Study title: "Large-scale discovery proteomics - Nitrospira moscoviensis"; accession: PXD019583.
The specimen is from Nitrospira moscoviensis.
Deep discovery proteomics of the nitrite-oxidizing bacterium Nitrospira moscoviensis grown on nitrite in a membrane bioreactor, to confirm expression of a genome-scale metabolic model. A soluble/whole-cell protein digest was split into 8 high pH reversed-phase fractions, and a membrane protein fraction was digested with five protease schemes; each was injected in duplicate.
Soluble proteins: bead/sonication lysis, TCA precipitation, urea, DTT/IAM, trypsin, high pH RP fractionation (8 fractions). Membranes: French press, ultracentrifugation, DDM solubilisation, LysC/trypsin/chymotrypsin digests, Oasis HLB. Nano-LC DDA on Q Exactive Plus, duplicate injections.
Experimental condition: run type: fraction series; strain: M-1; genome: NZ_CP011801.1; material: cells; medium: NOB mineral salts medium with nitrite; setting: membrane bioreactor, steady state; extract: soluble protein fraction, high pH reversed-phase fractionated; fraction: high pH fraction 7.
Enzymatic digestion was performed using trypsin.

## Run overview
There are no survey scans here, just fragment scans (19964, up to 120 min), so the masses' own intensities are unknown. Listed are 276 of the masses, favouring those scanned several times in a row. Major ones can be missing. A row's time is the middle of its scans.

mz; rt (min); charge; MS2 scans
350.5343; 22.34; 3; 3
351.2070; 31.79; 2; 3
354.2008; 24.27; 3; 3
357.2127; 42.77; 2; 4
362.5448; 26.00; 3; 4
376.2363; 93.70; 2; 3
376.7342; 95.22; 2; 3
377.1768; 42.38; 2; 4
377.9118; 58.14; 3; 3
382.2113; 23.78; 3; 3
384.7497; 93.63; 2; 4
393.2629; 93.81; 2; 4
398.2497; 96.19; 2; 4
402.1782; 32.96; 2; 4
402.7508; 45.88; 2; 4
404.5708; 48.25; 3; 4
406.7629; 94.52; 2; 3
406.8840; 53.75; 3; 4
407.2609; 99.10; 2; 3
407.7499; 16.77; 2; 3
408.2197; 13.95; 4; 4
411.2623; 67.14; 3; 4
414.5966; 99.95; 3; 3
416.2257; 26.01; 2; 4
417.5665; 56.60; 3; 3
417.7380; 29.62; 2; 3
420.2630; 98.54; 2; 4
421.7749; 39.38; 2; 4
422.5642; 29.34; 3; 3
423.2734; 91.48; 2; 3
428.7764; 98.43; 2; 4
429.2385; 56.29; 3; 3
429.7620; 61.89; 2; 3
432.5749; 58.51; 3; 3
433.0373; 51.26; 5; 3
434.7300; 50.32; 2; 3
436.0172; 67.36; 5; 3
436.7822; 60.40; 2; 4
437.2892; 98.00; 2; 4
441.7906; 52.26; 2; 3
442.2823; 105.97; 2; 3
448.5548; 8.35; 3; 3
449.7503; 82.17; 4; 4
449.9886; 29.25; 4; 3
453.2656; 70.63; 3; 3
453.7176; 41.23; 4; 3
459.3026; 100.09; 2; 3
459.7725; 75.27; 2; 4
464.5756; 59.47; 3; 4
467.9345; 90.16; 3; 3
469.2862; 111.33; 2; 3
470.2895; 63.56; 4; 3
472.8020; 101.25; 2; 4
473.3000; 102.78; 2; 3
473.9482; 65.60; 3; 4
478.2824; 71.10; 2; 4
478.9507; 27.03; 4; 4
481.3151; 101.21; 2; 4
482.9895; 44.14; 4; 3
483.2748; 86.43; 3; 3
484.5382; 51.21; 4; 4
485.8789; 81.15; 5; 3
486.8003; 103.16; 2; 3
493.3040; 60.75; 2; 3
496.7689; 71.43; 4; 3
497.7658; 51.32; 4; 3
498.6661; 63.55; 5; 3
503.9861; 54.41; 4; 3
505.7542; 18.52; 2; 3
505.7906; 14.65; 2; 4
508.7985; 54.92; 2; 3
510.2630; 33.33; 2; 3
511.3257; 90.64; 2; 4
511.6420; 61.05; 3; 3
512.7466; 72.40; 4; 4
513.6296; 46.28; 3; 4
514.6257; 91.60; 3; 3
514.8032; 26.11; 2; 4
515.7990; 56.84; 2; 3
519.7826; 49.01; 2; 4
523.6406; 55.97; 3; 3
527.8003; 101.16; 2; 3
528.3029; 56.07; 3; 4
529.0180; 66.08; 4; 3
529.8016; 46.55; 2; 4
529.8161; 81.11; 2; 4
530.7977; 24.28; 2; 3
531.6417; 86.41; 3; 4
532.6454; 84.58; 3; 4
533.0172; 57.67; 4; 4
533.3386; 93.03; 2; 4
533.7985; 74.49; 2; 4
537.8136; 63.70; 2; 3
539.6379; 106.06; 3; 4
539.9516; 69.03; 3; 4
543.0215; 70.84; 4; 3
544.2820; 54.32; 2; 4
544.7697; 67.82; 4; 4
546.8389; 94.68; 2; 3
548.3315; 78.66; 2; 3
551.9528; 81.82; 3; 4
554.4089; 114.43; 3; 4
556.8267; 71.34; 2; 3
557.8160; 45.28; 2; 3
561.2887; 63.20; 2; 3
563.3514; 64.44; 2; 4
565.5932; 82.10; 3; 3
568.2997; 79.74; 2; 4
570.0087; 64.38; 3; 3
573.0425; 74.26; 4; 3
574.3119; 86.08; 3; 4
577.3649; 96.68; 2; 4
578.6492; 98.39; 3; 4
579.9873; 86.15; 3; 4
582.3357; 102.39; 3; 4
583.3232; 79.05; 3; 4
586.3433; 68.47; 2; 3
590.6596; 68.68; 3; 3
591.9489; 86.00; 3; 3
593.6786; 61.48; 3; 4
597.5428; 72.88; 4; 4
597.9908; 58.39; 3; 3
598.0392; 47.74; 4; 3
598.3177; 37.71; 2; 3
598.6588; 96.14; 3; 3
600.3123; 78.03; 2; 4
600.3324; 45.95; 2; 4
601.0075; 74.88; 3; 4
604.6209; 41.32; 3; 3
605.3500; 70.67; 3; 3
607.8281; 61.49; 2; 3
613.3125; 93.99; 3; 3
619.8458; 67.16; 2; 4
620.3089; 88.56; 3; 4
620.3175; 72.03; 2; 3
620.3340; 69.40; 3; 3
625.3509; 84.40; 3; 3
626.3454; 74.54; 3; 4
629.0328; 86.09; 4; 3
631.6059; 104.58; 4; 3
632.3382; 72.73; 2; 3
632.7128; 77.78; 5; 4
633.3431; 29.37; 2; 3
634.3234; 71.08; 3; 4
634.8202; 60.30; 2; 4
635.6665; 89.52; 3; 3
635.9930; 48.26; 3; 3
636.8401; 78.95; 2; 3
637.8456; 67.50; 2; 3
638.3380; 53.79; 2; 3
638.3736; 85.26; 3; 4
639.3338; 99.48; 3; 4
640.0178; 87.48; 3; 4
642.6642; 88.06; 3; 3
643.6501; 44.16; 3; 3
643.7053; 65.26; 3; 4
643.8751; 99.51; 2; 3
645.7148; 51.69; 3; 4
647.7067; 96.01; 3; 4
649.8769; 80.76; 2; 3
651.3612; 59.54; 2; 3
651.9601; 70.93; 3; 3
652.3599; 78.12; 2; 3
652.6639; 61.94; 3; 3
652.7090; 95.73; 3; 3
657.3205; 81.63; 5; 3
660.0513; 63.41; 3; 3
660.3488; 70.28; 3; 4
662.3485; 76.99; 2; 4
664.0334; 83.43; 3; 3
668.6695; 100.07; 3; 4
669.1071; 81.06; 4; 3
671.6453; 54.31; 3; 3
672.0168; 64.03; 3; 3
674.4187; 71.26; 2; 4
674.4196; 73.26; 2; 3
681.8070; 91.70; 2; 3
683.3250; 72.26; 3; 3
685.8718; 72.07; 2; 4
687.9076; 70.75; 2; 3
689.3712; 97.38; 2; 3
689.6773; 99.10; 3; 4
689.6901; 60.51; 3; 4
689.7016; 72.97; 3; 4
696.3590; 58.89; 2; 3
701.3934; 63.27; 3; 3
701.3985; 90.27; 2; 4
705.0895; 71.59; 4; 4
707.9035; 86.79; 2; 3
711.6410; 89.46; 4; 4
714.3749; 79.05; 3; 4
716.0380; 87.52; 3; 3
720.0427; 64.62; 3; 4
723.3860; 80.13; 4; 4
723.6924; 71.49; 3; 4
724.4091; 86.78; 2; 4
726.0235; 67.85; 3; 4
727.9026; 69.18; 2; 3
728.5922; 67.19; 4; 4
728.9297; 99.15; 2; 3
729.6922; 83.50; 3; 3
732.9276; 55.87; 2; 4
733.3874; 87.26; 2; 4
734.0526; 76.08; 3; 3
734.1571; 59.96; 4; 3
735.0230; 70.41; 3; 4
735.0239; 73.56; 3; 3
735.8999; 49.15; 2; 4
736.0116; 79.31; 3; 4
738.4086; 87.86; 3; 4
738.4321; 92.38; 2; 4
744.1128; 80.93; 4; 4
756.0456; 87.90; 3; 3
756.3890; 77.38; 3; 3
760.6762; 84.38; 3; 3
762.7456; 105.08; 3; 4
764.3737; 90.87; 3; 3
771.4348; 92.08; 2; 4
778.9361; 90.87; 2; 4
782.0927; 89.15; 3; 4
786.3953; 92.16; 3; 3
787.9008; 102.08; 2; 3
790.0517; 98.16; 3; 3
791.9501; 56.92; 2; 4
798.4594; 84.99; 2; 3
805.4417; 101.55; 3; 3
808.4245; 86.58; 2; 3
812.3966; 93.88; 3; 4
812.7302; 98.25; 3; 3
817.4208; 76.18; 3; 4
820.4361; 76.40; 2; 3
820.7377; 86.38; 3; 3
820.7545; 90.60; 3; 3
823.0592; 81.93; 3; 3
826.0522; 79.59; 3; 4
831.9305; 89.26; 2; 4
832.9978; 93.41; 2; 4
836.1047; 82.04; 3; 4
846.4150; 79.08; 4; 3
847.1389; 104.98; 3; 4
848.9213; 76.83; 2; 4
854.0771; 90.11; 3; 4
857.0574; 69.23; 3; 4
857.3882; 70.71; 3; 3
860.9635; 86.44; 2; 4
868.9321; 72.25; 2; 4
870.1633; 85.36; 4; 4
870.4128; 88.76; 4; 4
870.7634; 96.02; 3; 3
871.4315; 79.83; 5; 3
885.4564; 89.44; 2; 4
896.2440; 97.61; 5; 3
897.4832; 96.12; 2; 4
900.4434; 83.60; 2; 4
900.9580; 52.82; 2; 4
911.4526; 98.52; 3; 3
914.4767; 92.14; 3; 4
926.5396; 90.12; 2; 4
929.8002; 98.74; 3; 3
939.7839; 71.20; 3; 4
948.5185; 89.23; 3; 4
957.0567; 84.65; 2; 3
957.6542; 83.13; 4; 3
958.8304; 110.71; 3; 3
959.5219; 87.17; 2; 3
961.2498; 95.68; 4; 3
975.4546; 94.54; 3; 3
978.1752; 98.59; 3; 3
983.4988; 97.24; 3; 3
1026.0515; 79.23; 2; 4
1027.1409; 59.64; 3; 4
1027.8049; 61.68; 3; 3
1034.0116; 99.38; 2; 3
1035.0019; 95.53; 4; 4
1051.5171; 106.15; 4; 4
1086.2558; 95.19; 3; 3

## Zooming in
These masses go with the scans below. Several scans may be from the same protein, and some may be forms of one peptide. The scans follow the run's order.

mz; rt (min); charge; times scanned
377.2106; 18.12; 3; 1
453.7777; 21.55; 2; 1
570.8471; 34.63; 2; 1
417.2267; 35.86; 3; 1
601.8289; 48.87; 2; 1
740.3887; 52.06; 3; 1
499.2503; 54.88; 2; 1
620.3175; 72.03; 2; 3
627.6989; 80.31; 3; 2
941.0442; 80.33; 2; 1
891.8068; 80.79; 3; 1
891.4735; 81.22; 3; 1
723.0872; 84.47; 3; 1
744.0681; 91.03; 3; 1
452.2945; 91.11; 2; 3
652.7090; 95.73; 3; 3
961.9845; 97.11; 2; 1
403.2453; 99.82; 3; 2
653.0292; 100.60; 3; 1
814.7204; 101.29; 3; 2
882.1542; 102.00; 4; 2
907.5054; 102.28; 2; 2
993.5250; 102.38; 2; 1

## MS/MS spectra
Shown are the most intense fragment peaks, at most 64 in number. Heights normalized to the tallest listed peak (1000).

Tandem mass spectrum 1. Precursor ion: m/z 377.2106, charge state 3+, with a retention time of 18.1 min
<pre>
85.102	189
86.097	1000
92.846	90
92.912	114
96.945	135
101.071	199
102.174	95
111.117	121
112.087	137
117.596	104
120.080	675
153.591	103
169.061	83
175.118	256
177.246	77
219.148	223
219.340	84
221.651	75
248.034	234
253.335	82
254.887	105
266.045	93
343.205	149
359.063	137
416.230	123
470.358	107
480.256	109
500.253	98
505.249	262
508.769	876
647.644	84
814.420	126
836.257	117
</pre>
Marked peaks: 86.097 = imm L/I | 101.071 = imm Q | 112.087 = imm R-NH3 | 120.080 = imm F | 175.118 = y1+ | 343.205 = y3+ | 416.230 = y7++ | 480.256 = y8++ | 500.253 = y9-NH3++ | 508.769 = y9++ | 814.420 = y7-NH3+
Peptide call: LGQQFGRPAR
Match confidence: 99%
Lower-ranked matches: none found
Protein: RNA polymerase sigma factor (rpoD, A0A0K2G796)

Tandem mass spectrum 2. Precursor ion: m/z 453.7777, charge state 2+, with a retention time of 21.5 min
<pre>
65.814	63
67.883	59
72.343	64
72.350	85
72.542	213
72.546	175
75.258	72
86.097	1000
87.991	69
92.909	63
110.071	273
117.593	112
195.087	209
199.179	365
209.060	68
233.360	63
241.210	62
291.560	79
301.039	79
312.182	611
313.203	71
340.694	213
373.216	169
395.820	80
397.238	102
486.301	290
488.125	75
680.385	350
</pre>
Marked peaks: 86.097 = imm L/I | 110.071 = imm H | 195.087 = int GH | 199.179 = a2+ | 312.182 = y5++ | 340.694 = y6++ | 373.216 = y3+ | 397.238 = y7++ | 486.301 = y4+ | 680.385 = y6+
Peptide call: ILGHLTPR
Match confidence: 99%
Lower-ranked matches: none found
Protein: RNA polymerase sigma factor (rpoD, A0A0K2G796)

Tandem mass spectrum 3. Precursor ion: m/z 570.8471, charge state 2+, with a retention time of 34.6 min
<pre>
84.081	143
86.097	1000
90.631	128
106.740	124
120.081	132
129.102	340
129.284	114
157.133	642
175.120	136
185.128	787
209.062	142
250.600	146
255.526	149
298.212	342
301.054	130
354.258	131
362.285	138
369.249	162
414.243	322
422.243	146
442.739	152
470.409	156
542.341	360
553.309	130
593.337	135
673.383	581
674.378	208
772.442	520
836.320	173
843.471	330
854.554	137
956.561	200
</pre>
Marked peaks: 84.081 = imm K-NH3 | 86.097 = imm L/I | 157.133 = a2+ | 175.120 = y1+ | 185.128 = b2+ | 298.212 = b3+ | 369.249 = b4+ | 414.243 = y4+ | 422.243 = y8++ | 542.341 = y5+ | 673.383 = y6+ | 772.442 = y7+ | 843.471 = y8+ | 956.561 = y9+
Peptide call: ALLAVMKPAAR
Match confidence: 99%
Lower-ranked matches: none found
Protein: RNA polymerase sigma factor (rpoD, A0A0K2G796)

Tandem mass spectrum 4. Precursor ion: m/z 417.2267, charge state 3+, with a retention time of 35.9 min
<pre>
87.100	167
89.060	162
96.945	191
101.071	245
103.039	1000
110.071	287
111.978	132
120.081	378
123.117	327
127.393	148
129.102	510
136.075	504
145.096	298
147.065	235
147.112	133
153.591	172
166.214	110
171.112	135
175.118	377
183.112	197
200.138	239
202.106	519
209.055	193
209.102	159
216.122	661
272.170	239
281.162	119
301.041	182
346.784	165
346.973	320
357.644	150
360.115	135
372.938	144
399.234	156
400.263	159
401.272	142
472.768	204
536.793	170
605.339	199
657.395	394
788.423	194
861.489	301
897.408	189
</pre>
Marked peaks: 120.081 = imm F | 171.112 = b2+ | 175.118 = y1+ | 272.170 = y2+ | 400.263 = y3+ | 657.395 = y6+ | 861.489 = y8+
Peptide call: LGAM[+15.9949]GFGSLKPR
Match confidence: 99%
Lower-ranked matches: none found
Protein: Sigma-54 dependent transcriptional regulator (NITMOv2_0015, A0A0K2G6I8)

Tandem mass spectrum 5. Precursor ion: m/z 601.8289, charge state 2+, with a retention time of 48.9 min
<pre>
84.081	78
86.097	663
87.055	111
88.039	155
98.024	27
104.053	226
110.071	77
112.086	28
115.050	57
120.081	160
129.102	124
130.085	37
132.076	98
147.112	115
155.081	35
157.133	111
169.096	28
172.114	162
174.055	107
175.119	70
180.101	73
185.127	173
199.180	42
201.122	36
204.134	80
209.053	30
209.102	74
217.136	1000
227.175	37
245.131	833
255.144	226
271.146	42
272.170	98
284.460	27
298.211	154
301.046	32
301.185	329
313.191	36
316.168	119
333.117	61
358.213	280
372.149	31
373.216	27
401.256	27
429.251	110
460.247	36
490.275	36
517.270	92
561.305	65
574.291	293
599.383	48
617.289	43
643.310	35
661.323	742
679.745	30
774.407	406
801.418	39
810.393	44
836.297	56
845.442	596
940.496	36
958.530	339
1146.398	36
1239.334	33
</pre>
Marked peaks: 86.097 = imm L/I | 87.055 = int GG-CO | 104.053 = imm M | 112.086 = imm R-NH3 | 115.050 = int GG | 157.133 = int IA-CO | 175.119 = y1+ | 185.127 = int IA | 199.180 = int LI-CO | 201.122 = int LS | 217.136 = a2+ | 227.175 = int LI | 245.131 = b2+ | 255.144 = y2-NH3+ | 272.170 = y2+ | 298.211 = int LIA | 358.213 = b3+ | 373.216 = y3+ | 401.256 = a4+ | 429.251 = b4+ | 460.247 = y4+ | 517.270 = y5+ | 574.291 = y6+ | 643.310 = y7-H2O+ | 661.323 = y7+ | 774.407 = y8+ | 845.442 = y9+ | 958.530 = y10+
Peptide call: MLIALSGGSTPR
Match confidence: 99%
Lower-ranked matches: none found
Protein: 6-phosphogluconolactonase (pgl, A0A0K2G6Y4)

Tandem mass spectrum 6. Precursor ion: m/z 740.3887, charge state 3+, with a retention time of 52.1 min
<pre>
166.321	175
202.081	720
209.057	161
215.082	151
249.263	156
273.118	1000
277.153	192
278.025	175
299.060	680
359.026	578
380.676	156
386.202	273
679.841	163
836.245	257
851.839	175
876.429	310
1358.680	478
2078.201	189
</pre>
Marked peaks: 202.081 = b2+ | 273.118 = b3+ | 277.153 = int IY | 386.202 = b4+ | 679.841 = y14++ | 876.429 = y9+ | 1358.680 = y14+
Peptide call: SNAIIYAKPGQTVGIGAGQMSR
Match confidence: 60%
Lower-ranked matches: none found
Protein: Bifunctional purine biosynthesis protein PurH (purH, A0A0K2GBZ2), if the peptide is right

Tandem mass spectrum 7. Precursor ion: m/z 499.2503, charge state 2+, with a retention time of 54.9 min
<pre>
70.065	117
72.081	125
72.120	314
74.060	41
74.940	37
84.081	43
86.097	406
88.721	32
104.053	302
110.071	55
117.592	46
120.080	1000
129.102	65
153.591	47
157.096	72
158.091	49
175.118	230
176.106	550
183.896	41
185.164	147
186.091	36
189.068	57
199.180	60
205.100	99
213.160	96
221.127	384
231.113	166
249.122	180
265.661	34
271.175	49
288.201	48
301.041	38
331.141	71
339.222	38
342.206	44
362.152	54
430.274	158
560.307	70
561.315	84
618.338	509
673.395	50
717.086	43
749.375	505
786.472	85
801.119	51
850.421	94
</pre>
Marked peaks: 74.060 = imm T | 86.097 = imm L/I | 104.053 = imm M | 120.080 = imm F | 158.091 = y1-NH3+ | 175.118 = y1+ | 189.068 = int MG | 221.127 = a2+ | 231.113 = b2-H2O+ | 249.122 = b2+ | 271.175 = y2-NH3+ | 288.201 = y2+ | 331.141 = int GMAA | 362.152 = b3-H2O+ | 430.274 = y4+ | 561.315 = y5+ | 618.338 = y6+ | 749.375 = y7+ | 850.421 = y8+
Peptide call: FTMGMAALR
Match confidence: 99%
Lower-ranked matches: none found
Protein: Sigma-54 dependent transcriptional regulator (NITMOv2_0015, A0A0K2G6I8)

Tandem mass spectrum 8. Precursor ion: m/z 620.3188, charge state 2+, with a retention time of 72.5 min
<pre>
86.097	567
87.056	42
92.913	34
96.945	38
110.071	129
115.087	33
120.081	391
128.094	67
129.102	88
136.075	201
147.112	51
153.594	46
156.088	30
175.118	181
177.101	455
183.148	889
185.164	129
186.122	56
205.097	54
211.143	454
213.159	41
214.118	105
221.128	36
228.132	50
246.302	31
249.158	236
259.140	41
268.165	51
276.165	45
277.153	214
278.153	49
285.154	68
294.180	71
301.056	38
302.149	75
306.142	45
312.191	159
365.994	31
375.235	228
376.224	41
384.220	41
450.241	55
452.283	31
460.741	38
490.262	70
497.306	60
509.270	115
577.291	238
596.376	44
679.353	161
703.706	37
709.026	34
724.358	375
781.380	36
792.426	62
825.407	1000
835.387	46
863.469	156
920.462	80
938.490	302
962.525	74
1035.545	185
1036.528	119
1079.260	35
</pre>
Marked peaks: 86.097 = imm L/I | 120.081 = imm F | 175.118 = y1+ | 177.101 = a2+ | 183.148 = int PL-CO | 205.097 = b2+ | 211.143 = int PL | 259.140 = y2-NH3+ | 276.165 = y2+ | 294.180 = int PLT-H2O | 302.149 = b3+ | 312.191 = int PLT | 375.235 = y3+ | 460.741 = y8-H2O++ | 490.262 = y4+ | 509.270 = y9-H2O++ | 577.291 = y5+ | 724.358 = y6+ | 825.407 = y7+ | 938.490 = y8+ | 1035.545 = y9+
Peptide call: GFPLTFSDVTR
Match confidence: 99%
Lower-ranked matches: none found
Protein: Fructose-1,6-bisphosphatase class 1 (fbp, A0A0K2GFZ5)

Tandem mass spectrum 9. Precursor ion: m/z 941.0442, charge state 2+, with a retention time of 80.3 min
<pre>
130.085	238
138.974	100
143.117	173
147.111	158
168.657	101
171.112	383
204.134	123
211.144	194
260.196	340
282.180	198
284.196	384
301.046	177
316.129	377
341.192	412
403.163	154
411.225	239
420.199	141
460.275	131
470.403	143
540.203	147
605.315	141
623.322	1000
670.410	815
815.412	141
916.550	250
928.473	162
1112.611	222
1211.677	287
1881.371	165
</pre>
Marked peaks: 130.085 = y1-NH3+ | 143.117 = a2+ | 147.111 = y1+ | 171.112 = b2+ | 211.144 = int PL | 260.196 = y2+ | 282.180 = int PLA | 284.196 = b3+ | 411.225 = int PLAE | 460.275 = y4+ | 670.410 = y6+ | 916.550 = y8+ | 1112.611 = b11+ | 1211.677 = b12+
Peptide call: AVILSSGSHLFVPLAELK
Match confidence: 90%
Lower-ranked matches: none found
Protein: Sigma-54 dependent transcriptional regulator (NITMOv2_0015, A0A0K2G6I8)

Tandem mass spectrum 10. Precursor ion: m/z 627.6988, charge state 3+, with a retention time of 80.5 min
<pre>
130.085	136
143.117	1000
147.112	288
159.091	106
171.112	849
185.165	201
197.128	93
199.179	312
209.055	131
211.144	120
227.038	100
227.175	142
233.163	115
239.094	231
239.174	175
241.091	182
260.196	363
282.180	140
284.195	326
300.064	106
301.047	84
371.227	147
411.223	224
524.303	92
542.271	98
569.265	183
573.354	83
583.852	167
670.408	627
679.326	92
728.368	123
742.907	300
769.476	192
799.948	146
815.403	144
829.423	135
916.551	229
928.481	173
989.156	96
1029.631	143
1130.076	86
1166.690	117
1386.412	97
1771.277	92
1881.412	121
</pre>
The same neutral mass as scan 9, in a different charge state and at about the same time. The peaks in common include scan 9's b2+, b3+, y1+, y2+, y6+ and y8+.
Marked peaks: 130.085 = y1-NH3+ | 143.117 = a2+ | 147.112 = y1+ | 171.112 = b2+ | 197.128 = int VP | 199.179 = int IL-CO | 211.144 = int PL | 227.175 = int IL | 260.196 = y2+ | 282.180 = int PLA | 284.195 = b3+ | 371.227 = y3-H2O+ | 411.223 = int PLAE | 524.303 = int PLAEL | 573.354 = y5+ | 583.852 = y10++ | 670.408 = y6+ | 742.907 = y14++ | 769.476 = y7+ | 916.551 = y8+ | 1029.631 = y9+ | 1166.690 = y10+
Peptide call: AVILSSGSHLFVPLAELK
Match confidence: 99%
Lower-ranked matches: none found
Protein: Sigma-54 dependent transcriptional regulator (NITMOv2_0015, A0A0K2G6I8)

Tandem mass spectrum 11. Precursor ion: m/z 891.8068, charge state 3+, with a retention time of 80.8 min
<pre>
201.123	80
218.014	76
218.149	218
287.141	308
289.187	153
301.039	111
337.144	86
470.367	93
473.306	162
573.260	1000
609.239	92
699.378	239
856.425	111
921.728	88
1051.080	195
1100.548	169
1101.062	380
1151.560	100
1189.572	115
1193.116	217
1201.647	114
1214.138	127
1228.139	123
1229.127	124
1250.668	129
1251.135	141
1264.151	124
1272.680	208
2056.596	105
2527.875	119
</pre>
Marked peaks: 201.123 = y2-NH3+ | 218.149 = y2+ | 289.187 = y3+ | 473.306 = y5+ | 573.260 = b5+ | 856.425 = b8+ | 1100.548 = b21++ | 1201.647 = y11+ | 1214.138 = y24-H2O++ | 1228.139 = b24++
Peptide call: ARETDPVSAFGGVIAFNRPVDLAAAK via the M+1 peak
Match confidence: 55%
Lower-ranked matches: none found
Protein: Bifunctional purine biosynthesis protein PurH (purH, A0A0K2GBZ2), if the peptide is right

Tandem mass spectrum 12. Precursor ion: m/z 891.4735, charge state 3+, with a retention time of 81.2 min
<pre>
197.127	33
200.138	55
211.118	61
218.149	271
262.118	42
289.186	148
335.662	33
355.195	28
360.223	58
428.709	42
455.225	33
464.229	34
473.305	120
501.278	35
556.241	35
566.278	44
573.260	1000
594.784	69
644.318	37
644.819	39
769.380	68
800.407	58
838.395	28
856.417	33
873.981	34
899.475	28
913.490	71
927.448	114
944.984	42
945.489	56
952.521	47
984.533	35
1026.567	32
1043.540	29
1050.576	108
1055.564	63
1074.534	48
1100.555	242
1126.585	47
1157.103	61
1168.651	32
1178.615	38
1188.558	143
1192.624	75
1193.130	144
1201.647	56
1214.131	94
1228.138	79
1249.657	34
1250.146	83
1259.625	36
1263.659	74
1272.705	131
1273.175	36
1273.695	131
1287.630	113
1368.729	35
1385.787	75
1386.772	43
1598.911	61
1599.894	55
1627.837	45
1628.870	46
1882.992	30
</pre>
Marked peaks: 197.127 = int PV | 200.138 = y2-H2O+ | 211.118 = b2-NH3+ | 218.149 = y2+ | 262.118 = int FN | 289.186 = y3+ | 335.662 = b6++ | 355.195 = int PVSA | 360.223 = y4+ | 428.709 = b8++ | 455.225 = b9-H2O++ | 464.229 = b9++ | 473.305 = y5+ | 556.241 = b5-NH3+ | 566.278 = b11++ | 573.260 = b5+ | 594.784 = b12++ | 644.318 = b13++ | 644.819 = b13++ iso1 | 769.380 = b7+ | 838.395 = b8-H2O+ | 856.417 = b8+ | 927.448 = b9+ | 944.984 = b18++ | 945.489 = b18++ iso1 | 952.521 = y19++ | 1050.576 = y21++ | 1074.534 = b10+ | 1100.555 = b21++ | 1157.103 = b22++ | 1188.558 = b12+ | 1192.624 = b23++ | 1193.130 = b23++ iso1 | 1201.647 = y11+ | 1214.131 = y24-H2O++ | 1228.138 = b24++ | 1263.659 = b25++ | 1272.705 = y12+ | 1287.630 = b13+ | 1385.787 = y13+ | 1598.911 = y16+
Peptide call: ARETDPVSAFGGVIAFNRPVDLAAAK
Match confidence: 99%
Lower-ranked matches: none found
Protein: Bifunctional purine biosynthesis protein PurH (purH, A0A0K2GBZ2)

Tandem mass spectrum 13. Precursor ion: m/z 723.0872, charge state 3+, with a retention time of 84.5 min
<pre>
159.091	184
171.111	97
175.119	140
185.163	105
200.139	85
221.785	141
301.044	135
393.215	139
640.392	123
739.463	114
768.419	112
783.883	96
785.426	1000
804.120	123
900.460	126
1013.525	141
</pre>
Marked peaks: 175.119 = y1+ | 185.163 = a2+ | 200.139 = int KA | 393.215 = y7++ | 640.392 = b6+ | 739.463 = b7+ | 785.426 = y7+ | 900.460 = y8+ | 1013.525 = y9+
Peptide call: VLKADIVSLTLLDPGTNQLR via the M+1 peak
Match confidence: 90%
Lower-ranked matches: none found
Protein: Sigma-54 dependent transcriptional regulator (NITMOv2_0015, A0A0K2G6I8)

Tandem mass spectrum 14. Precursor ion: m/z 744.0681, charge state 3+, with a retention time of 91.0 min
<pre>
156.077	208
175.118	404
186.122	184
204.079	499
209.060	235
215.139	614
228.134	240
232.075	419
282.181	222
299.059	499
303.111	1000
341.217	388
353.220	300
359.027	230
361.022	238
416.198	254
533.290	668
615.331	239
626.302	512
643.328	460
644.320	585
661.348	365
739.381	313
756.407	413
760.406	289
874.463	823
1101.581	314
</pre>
Marked peaks: 204.079 = a2+ | 228.134 = int LN | 232.075 = b2+ | 303.111 = b3+ | 341.217 = int LLN | 416.198 = b4+ | 533.290 = y5+ | 615.331 = a6+ | 626.302 = b6-NH3+ | 643.328 = b6+ | 644.320 = y6-NH3+ | 661.348 = y6+ | 739.381 = b7-NH3+ | 756.407 = b7+ | 760.406 = y7+ | 874.463 = y8+ | 1101.581 = y11+
Peptide call: C[+57.0215]AALLNLLGTTGGINVQGETVK via the M+1 peak
Match confidence: 90%
Lower-ranked matches: none found
Protein: Fructose-1,6-bisphosphatase class 1 (fbp, A0A0K2GFZ5)

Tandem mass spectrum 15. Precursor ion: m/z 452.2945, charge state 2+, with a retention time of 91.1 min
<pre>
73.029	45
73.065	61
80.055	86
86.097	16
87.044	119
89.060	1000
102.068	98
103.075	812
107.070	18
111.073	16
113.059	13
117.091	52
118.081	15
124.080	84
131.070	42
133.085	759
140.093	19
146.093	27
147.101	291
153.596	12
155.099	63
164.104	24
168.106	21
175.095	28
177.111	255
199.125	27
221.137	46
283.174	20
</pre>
Marked peaks: no ion series assigned
Peptide call: none found

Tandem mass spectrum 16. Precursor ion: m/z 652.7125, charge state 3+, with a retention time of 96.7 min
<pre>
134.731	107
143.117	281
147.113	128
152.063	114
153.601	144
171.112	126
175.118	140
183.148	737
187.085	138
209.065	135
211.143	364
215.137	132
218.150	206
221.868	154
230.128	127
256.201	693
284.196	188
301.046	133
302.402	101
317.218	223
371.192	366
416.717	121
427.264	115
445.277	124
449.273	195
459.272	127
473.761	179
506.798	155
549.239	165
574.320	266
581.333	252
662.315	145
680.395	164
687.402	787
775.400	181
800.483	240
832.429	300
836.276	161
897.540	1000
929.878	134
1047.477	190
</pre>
Marked peaks: no ion series assigned
Peptide call: none found

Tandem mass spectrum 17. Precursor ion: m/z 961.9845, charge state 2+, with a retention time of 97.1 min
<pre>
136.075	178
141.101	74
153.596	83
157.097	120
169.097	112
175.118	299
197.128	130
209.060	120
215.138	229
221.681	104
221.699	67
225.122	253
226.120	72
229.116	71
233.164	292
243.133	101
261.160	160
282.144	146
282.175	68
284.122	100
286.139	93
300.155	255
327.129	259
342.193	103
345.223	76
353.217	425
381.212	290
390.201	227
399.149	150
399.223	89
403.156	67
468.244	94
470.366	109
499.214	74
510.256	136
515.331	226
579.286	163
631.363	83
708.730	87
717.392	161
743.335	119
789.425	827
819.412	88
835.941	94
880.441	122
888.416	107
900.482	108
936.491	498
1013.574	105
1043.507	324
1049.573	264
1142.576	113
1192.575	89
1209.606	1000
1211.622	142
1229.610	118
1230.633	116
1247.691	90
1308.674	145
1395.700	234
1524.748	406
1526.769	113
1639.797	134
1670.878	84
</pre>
Marked peaks: 157.097 = int GV | 175.118 = y1+ | 215.138 = a2+ | 225.122 = b2-H2O+ | 229.116 = int VE | 243.133 = b2+ | 282.144 = b3-H2O+ | 286.139 = int GVE | 300.155 = b3+ | 381.212 = b4-H2O+ | 399.223 = b4+ | 510.256 = b5-H2O+ | 579.286 = y5+ | 789.425 = y7+ | 936.491 = y8+ | 1049.573 = y9+ | 1192.575 = y10-NH3+ | 1209.606 = y10+ | 1308.674 = y11+ | 1395.700 = y12+ | 1524.748 = y13+
Peptide call: EIGVESVC[+57.0215]LFPLTTAMR
Match confidence: 99%
Lower-ranked matches: none found
Protein: Sigma-54 dependent transcriptional regulator (NITMOv2_0015, A0A0K2G6I8)
Likely also present: FIEIPGGDTAMLPAGGGASVYYSDAVVAR [z=3] - 261.160 = b2+ | 345.223 = y3+ | 390.201 = b3+ | 515.331 = y5+ | 1043.507 = y9+ | 1142.576 = y10+ | 1229.610 = y11+ | 1639.797 = y17+

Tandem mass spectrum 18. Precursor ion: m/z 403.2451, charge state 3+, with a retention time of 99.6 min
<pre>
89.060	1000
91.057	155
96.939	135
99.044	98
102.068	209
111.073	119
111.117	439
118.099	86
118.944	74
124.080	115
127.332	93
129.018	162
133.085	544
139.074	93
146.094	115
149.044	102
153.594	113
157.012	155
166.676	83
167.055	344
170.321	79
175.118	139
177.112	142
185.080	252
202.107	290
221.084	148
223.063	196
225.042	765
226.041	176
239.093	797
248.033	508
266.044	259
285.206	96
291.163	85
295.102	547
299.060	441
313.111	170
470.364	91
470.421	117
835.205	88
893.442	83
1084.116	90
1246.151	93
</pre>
Marked peaks: no ion series assigned
Peptide call: no peptide assigned

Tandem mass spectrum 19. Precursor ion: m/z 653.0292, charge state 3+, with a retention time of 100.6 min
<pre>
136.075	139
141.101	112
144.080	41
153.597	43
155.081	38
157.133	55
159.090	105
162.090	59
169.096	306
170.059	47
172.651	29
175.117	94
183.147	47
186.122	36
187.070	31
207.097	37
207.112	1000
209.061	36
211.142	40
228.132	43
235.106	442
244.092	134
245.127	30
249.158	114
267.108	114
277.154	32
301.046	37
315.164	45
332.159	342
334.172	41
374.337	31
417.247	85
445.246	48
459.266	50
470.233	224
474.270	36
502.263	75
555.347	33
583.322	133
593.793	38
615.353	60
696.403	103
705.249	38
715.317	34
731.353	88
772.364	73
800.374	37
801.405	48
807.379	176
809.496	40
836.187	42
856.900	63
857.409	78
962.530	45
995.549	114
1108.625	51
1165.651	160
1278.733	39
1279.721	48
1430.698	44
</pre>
Marked peaks: 136.075 = imm Y | 141.101 = int PA-CO | 169.096 = int PA | 183.147 = int LP-CO | 186.122 = y2-H2O+ | 187.070 = int GE | 207.112 = a2+ | 211.142 = int LP | 228.132 = int GLG | 235.106 = b2+ | 249.158 = int YI-CO | 267.108 = int HE | 277.154 = int YI | 315.164 = y3-H2O+ | 332.159 = int PAY | 334.172 = int YIG | 417.247 = a4+ | 445.246 = b4+ | 470.233 = y4+ | 502.263 = int PAYIG | 583.322 = y5+ | 696.403 = y6+ | 962.530 = b9+ | 995.549 = y9+ | 1108.625 = y10+ | 1165.651 = y11+ | 1278.733 = y12+
Peptide call: SFLPAYIGLGEILIHEGK
Match confidence: 98%
Lower-ranked matches: none found
Protein: Uncharacterized protein (NITMOv2_0971, A0A0K2G8Y3)

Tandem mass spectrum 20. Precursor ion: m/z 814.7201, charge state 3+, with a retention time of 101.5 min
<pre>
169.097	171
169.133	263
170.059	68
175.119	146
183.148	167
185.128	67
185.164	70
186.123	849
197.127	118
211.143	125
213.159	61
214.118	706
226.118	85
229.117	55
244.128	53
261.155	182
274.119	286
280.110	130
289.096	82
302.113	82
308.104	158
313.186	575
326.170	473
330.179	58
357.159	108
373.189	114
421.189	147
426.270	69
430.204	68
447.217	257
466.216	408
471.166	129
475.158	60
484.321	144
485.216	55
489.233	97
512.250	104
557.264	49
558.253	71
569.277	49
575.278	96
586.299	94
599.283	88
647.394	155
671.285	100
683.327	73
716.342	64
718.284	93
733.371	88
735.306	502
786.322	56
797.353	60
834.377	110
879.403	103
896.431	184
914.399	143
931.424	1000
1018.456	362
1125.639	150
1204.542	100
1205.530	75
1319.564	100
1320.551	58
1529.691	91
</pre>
Marked peaks: no ion series assigned
Peptide call: no confident match

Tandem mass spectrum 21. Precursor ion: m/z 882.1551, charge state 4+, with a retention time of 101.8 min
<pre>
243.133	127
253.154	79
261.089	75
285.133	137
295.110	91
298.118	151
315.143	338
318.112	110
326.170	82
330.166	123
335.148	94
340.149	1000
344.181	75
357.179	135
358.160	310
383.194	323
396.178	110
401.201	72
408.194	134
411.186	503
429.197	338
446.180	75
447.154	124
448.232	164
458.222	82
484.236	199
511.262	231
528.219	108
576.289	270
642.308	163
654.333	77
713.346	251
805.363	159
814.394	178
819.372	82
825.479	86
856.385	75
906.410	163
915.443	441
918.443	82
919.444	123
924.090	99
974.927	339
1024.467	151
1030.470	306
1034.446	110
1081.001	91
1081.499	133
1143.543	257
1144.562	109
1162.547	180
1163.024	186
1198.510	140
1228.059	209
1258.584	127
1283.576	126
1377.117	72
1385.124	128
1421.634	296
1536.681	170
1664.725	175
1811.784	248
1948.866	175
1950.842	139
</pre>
Marked peaks: 243.133 = b2+ | 285.133 = int HF | 295.110 = int MY | 315.143 = int WQ | 318.112 = int DAM | 330.166 = a3+ | 335.148 = y2+ | 340.149 = b3-H2O+ | 357.179 = y5++ | 358.160 = b3+ | 401.201 = a4+ | 408.194 = int MYL | 411.186 = b4-H2O+ | 429.197 = b4+ | 446.180 = int WQM | 448.232 = y3+ | 458.222 = y7++ | 511.262 = int PVWQ | 528.219 = int HFQD | 576.289 = y4+ | 642.308 = int PVWQM | 713.346 = y5+ | 805.363 = int PVWQMY | 814.394 = y6+ | 906.410 = y14++ | 915.443 = y7+ | 974.927 = y15++ | 1024.467 = y16++ | 1030.470 = y8+ | 1081.001 = y17++ | 1081.499 = y17++ iso1 | 1143.543 = y9+ | 1162.547 = y18++ | 1228.059 = y19++ | 1258.584 = y10+ | 1283.576 = y20-NH3++ | 1385.124 = y21++ | 1421.634 = y11+ | 1536.681 = y12+ | 1664.725 = y13+ | 1811.784 = y14+ | 1948.866 = y15+
Peptide call: EIDAMPVWQMYLVHFQDYDLDTTHQIC[+57.0215]R via the M+1 peak
Match confidence: 90%
Lower-ranked matches: none found
Protein: Putative Nitrite oxidoreductase, alpha subunit (NITMOv2_4538, A0A0K2GJY5)

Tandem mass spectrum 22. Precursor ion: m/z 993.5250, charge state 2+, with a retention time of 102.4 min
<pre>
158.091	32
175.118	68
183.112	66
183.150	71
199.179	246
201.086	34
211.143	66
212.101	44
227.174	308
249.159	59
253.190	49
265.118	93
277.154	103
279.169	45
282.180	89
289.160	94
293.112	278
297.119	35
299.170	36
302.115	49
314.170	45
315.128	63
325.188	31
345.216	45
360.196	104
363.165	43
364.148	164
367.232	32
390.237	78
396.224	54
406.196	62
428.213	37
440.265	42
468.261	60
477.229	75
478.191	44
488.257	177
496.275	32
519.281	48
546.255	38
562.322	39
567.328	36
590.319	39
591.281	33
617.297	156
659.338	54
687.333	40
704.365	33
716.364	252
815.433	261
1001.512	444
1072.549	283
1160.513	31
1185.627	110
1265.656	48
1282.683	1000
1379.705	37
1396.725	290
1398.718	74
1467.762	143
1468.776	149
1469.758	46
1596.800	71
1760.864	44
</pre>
Marked peaks: 158.091 = y1-NH3+ | 175.118 = y1+ | 183.150 = int PL-CO | 199.179 = a2+ | 201.086 = int EA | 211.143 = int PL | 212.101 = int NP | 227.174 = b2+ | 249.159 = int LY-CO | 265.118 = int YE-CO | 277.154 = int LY | 282.180 = int PLA | 289.160 = y3+ | 293.112 = int YE | 297.119 = int EAN-H2O | 315.128 = int EAN | 325.188 = int NPL | 360.196 = y4+ | 364.148 = int YEA | 390.237 = b3+ | 396.224 = int ANPL | 406.196 = int LYE | 428.213 = int VEQA | 468.261 = int PLAW | 477.229 = int LYEA | 478.191 = int YEAN | 488.257 = y5+ | 519.281 = b4+ | 562.322 = a5+ | 567.328 = int PLAWV | 590.319 = b5+ | 617.297 = y6+ | 687.333 = b6-NH3+ | 716.364 = y7+ | 815.433 = y8+ | 1001.512 = y9+ | 1072.549 = y10+ | 1185.627 = y11+ | 1265.656 = y12-NH3+ | 1282.683 = y12+ | 1379.705 = y13-NH3+ | 1396.725 = y13+ | 1467.762 = y14+ | 1468.776 = y14+ iso1 | 1596.800 = y15+
Peptide call: LLYEANPLAWVVEQAGGR
Match confidence: 99%
Lower-ranked matches: none found
Protein: Fructose-1,6-bisphosphatase class 1 (fbp, A0A0K2GFZ5)

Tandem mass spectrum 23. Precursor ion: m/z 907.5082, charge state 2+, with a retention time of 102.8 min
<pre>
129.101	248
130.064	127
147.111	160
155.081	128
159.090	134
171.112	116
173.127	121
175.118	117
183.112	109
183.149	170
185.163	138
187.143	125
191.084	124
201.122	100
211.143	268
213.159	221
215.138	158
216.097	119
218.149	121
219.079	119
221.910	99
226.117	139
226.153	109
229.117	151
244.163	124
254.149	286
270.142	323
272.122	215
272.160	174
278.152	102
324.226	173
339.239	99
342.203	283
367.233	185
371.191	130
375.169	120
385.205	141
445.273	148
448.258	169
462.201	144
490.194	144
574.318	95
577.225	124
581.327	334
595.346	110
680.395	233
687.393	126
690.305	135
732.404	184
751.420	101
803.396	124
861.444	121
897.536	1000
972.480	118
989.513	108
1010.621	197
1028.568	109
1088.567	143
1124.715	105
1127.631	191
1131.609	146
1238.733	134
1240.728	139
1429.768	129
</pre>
Marked peaks: 129.101 = y1-H2O+ | 147.111 = y1+ | 171.112 = b2+ | 244.163 = a3+ | 254.149 = b3-H2O+ | 272.160 = b3+ | 278.152 = y2+ | 342.203 = int LLD | 367.233 = b4-H2O+ | 448.258 = y4+ | 595.346 = b6-H2O+ | 732.404 = y7+ | 861.444 = y8+ | 972.480 = y9-NH3+ | 989.513 = y9+ | 1088.567 = y10+ | 1429.768 = y13+
Peptide call: GLTLLDLVQEGNIGLMK
Match confidence: 99%
Lower-ranked matches: none found
Protein: RNA polymerase sigma factor (rpoD, A0A0K2G796)

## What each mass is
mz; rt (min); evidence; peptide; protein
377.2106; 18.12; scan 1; LGQQFGRPAR; rpoD
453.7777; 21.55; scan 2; ILGHLTPR; rpoD
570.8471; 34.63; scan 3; ALLAVMKPAAR; rpoD
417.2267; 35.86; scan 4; LGAM[+15.9949]GFGSLKPR; Sigma-54 dependent transcriptional regulator (A0A0K2G6I8)
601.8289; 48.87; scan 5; MLIALSGGSTPR; pgl
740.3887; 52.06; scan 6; SNAIIYAKPGQTVGIGAGQMSR (uncertain); purH, if the peptide is right
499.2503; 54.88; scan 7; FTMGMAALR; Sigma-54 dependent transcriptional regulator (A0A0K2G6I8)
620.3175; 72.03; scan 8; GFPLTFSDVTR; fbp
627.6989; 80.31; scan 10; AVILSSGSHLFVPLAELK; Sigma-54 dependent transcriptional regulator (A0A0K2G6I8)
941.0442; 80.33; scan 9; AVILSSGSHLFVPLAELK; Sigma-54 dependent transcriptional regulator (A0A0K2G6I8)
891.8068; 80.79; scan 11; ARETDPVSAFGGVIAFNRPVDLAAAK via the M+1 peak (uncertain); purH, if the peptide is right
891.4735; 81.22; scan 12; ARETDPVSAFGGVIAFNRPVDLAAAK; purH
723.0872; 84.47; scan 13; VLKADIVSLTLLDPGTNQLR via the M+1 peak; Sigma-54 dependent transcriptional regulator (A0A0K2G6I8)
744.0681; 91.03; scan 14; C[+57.0215]AALLNLLGTTGGINVQGETVK via the M+1 peak; fbp
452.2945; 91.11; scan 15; not assigned; -
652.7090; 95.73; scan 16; not assigned; -
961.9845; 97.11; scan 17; EIGVESVC[+57.0215]LFPLTTAMR; Sigma-54 dependent transcriptional regulator (A0A0K2G6I8)
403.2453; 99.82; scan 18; not assigned; -
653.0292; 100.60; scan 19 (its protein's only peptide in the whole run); SFLPAYIGLGEILIHEGK; Uncharacterized protein (A0A0K2G8Y3) (rests on one peptide)
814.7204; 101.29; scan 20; not assigned; -
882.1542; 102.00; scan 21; EIDAMPVWQMYLVHFQDYDLDTTHQIC[+57.0215]R via the M+1 peak; Putative Nitrite oxidoreductase, alpha subunit (A0A0K2GJY5)
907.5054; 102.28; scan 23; GLTLLDLVQEGNIGLMK; rpoD
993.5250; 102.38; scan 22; LLYEANPLAWVVEQAGGR; fbp

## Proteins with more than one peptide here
- Scans 1, 2, 3 and 23: 4 peptides of RNA polymerase sigma factor (rpoD, A0A0K2G796). These scans cover residues 157-167, 219-235, 291-300 and 367-374 of its 431 residues.
- Scans 4, 7, 9, 10, 13 and 17: 5 peptides of Sigma-54 dependent transcriptional regulator (NITMOv2_0015, A0A0K2G6I8). These scans cover residues 136-161, 163-174, 248-267 and 636-653 of its 718 residues.
- Scans 8, 14 and 22: 3 peptides of Fructose-1,6-bisphosphatase class 1 (fbp, A0A0K2GFZ5). These scans cover residues 2-12, 38-59 and 267-284 of its 325 residues.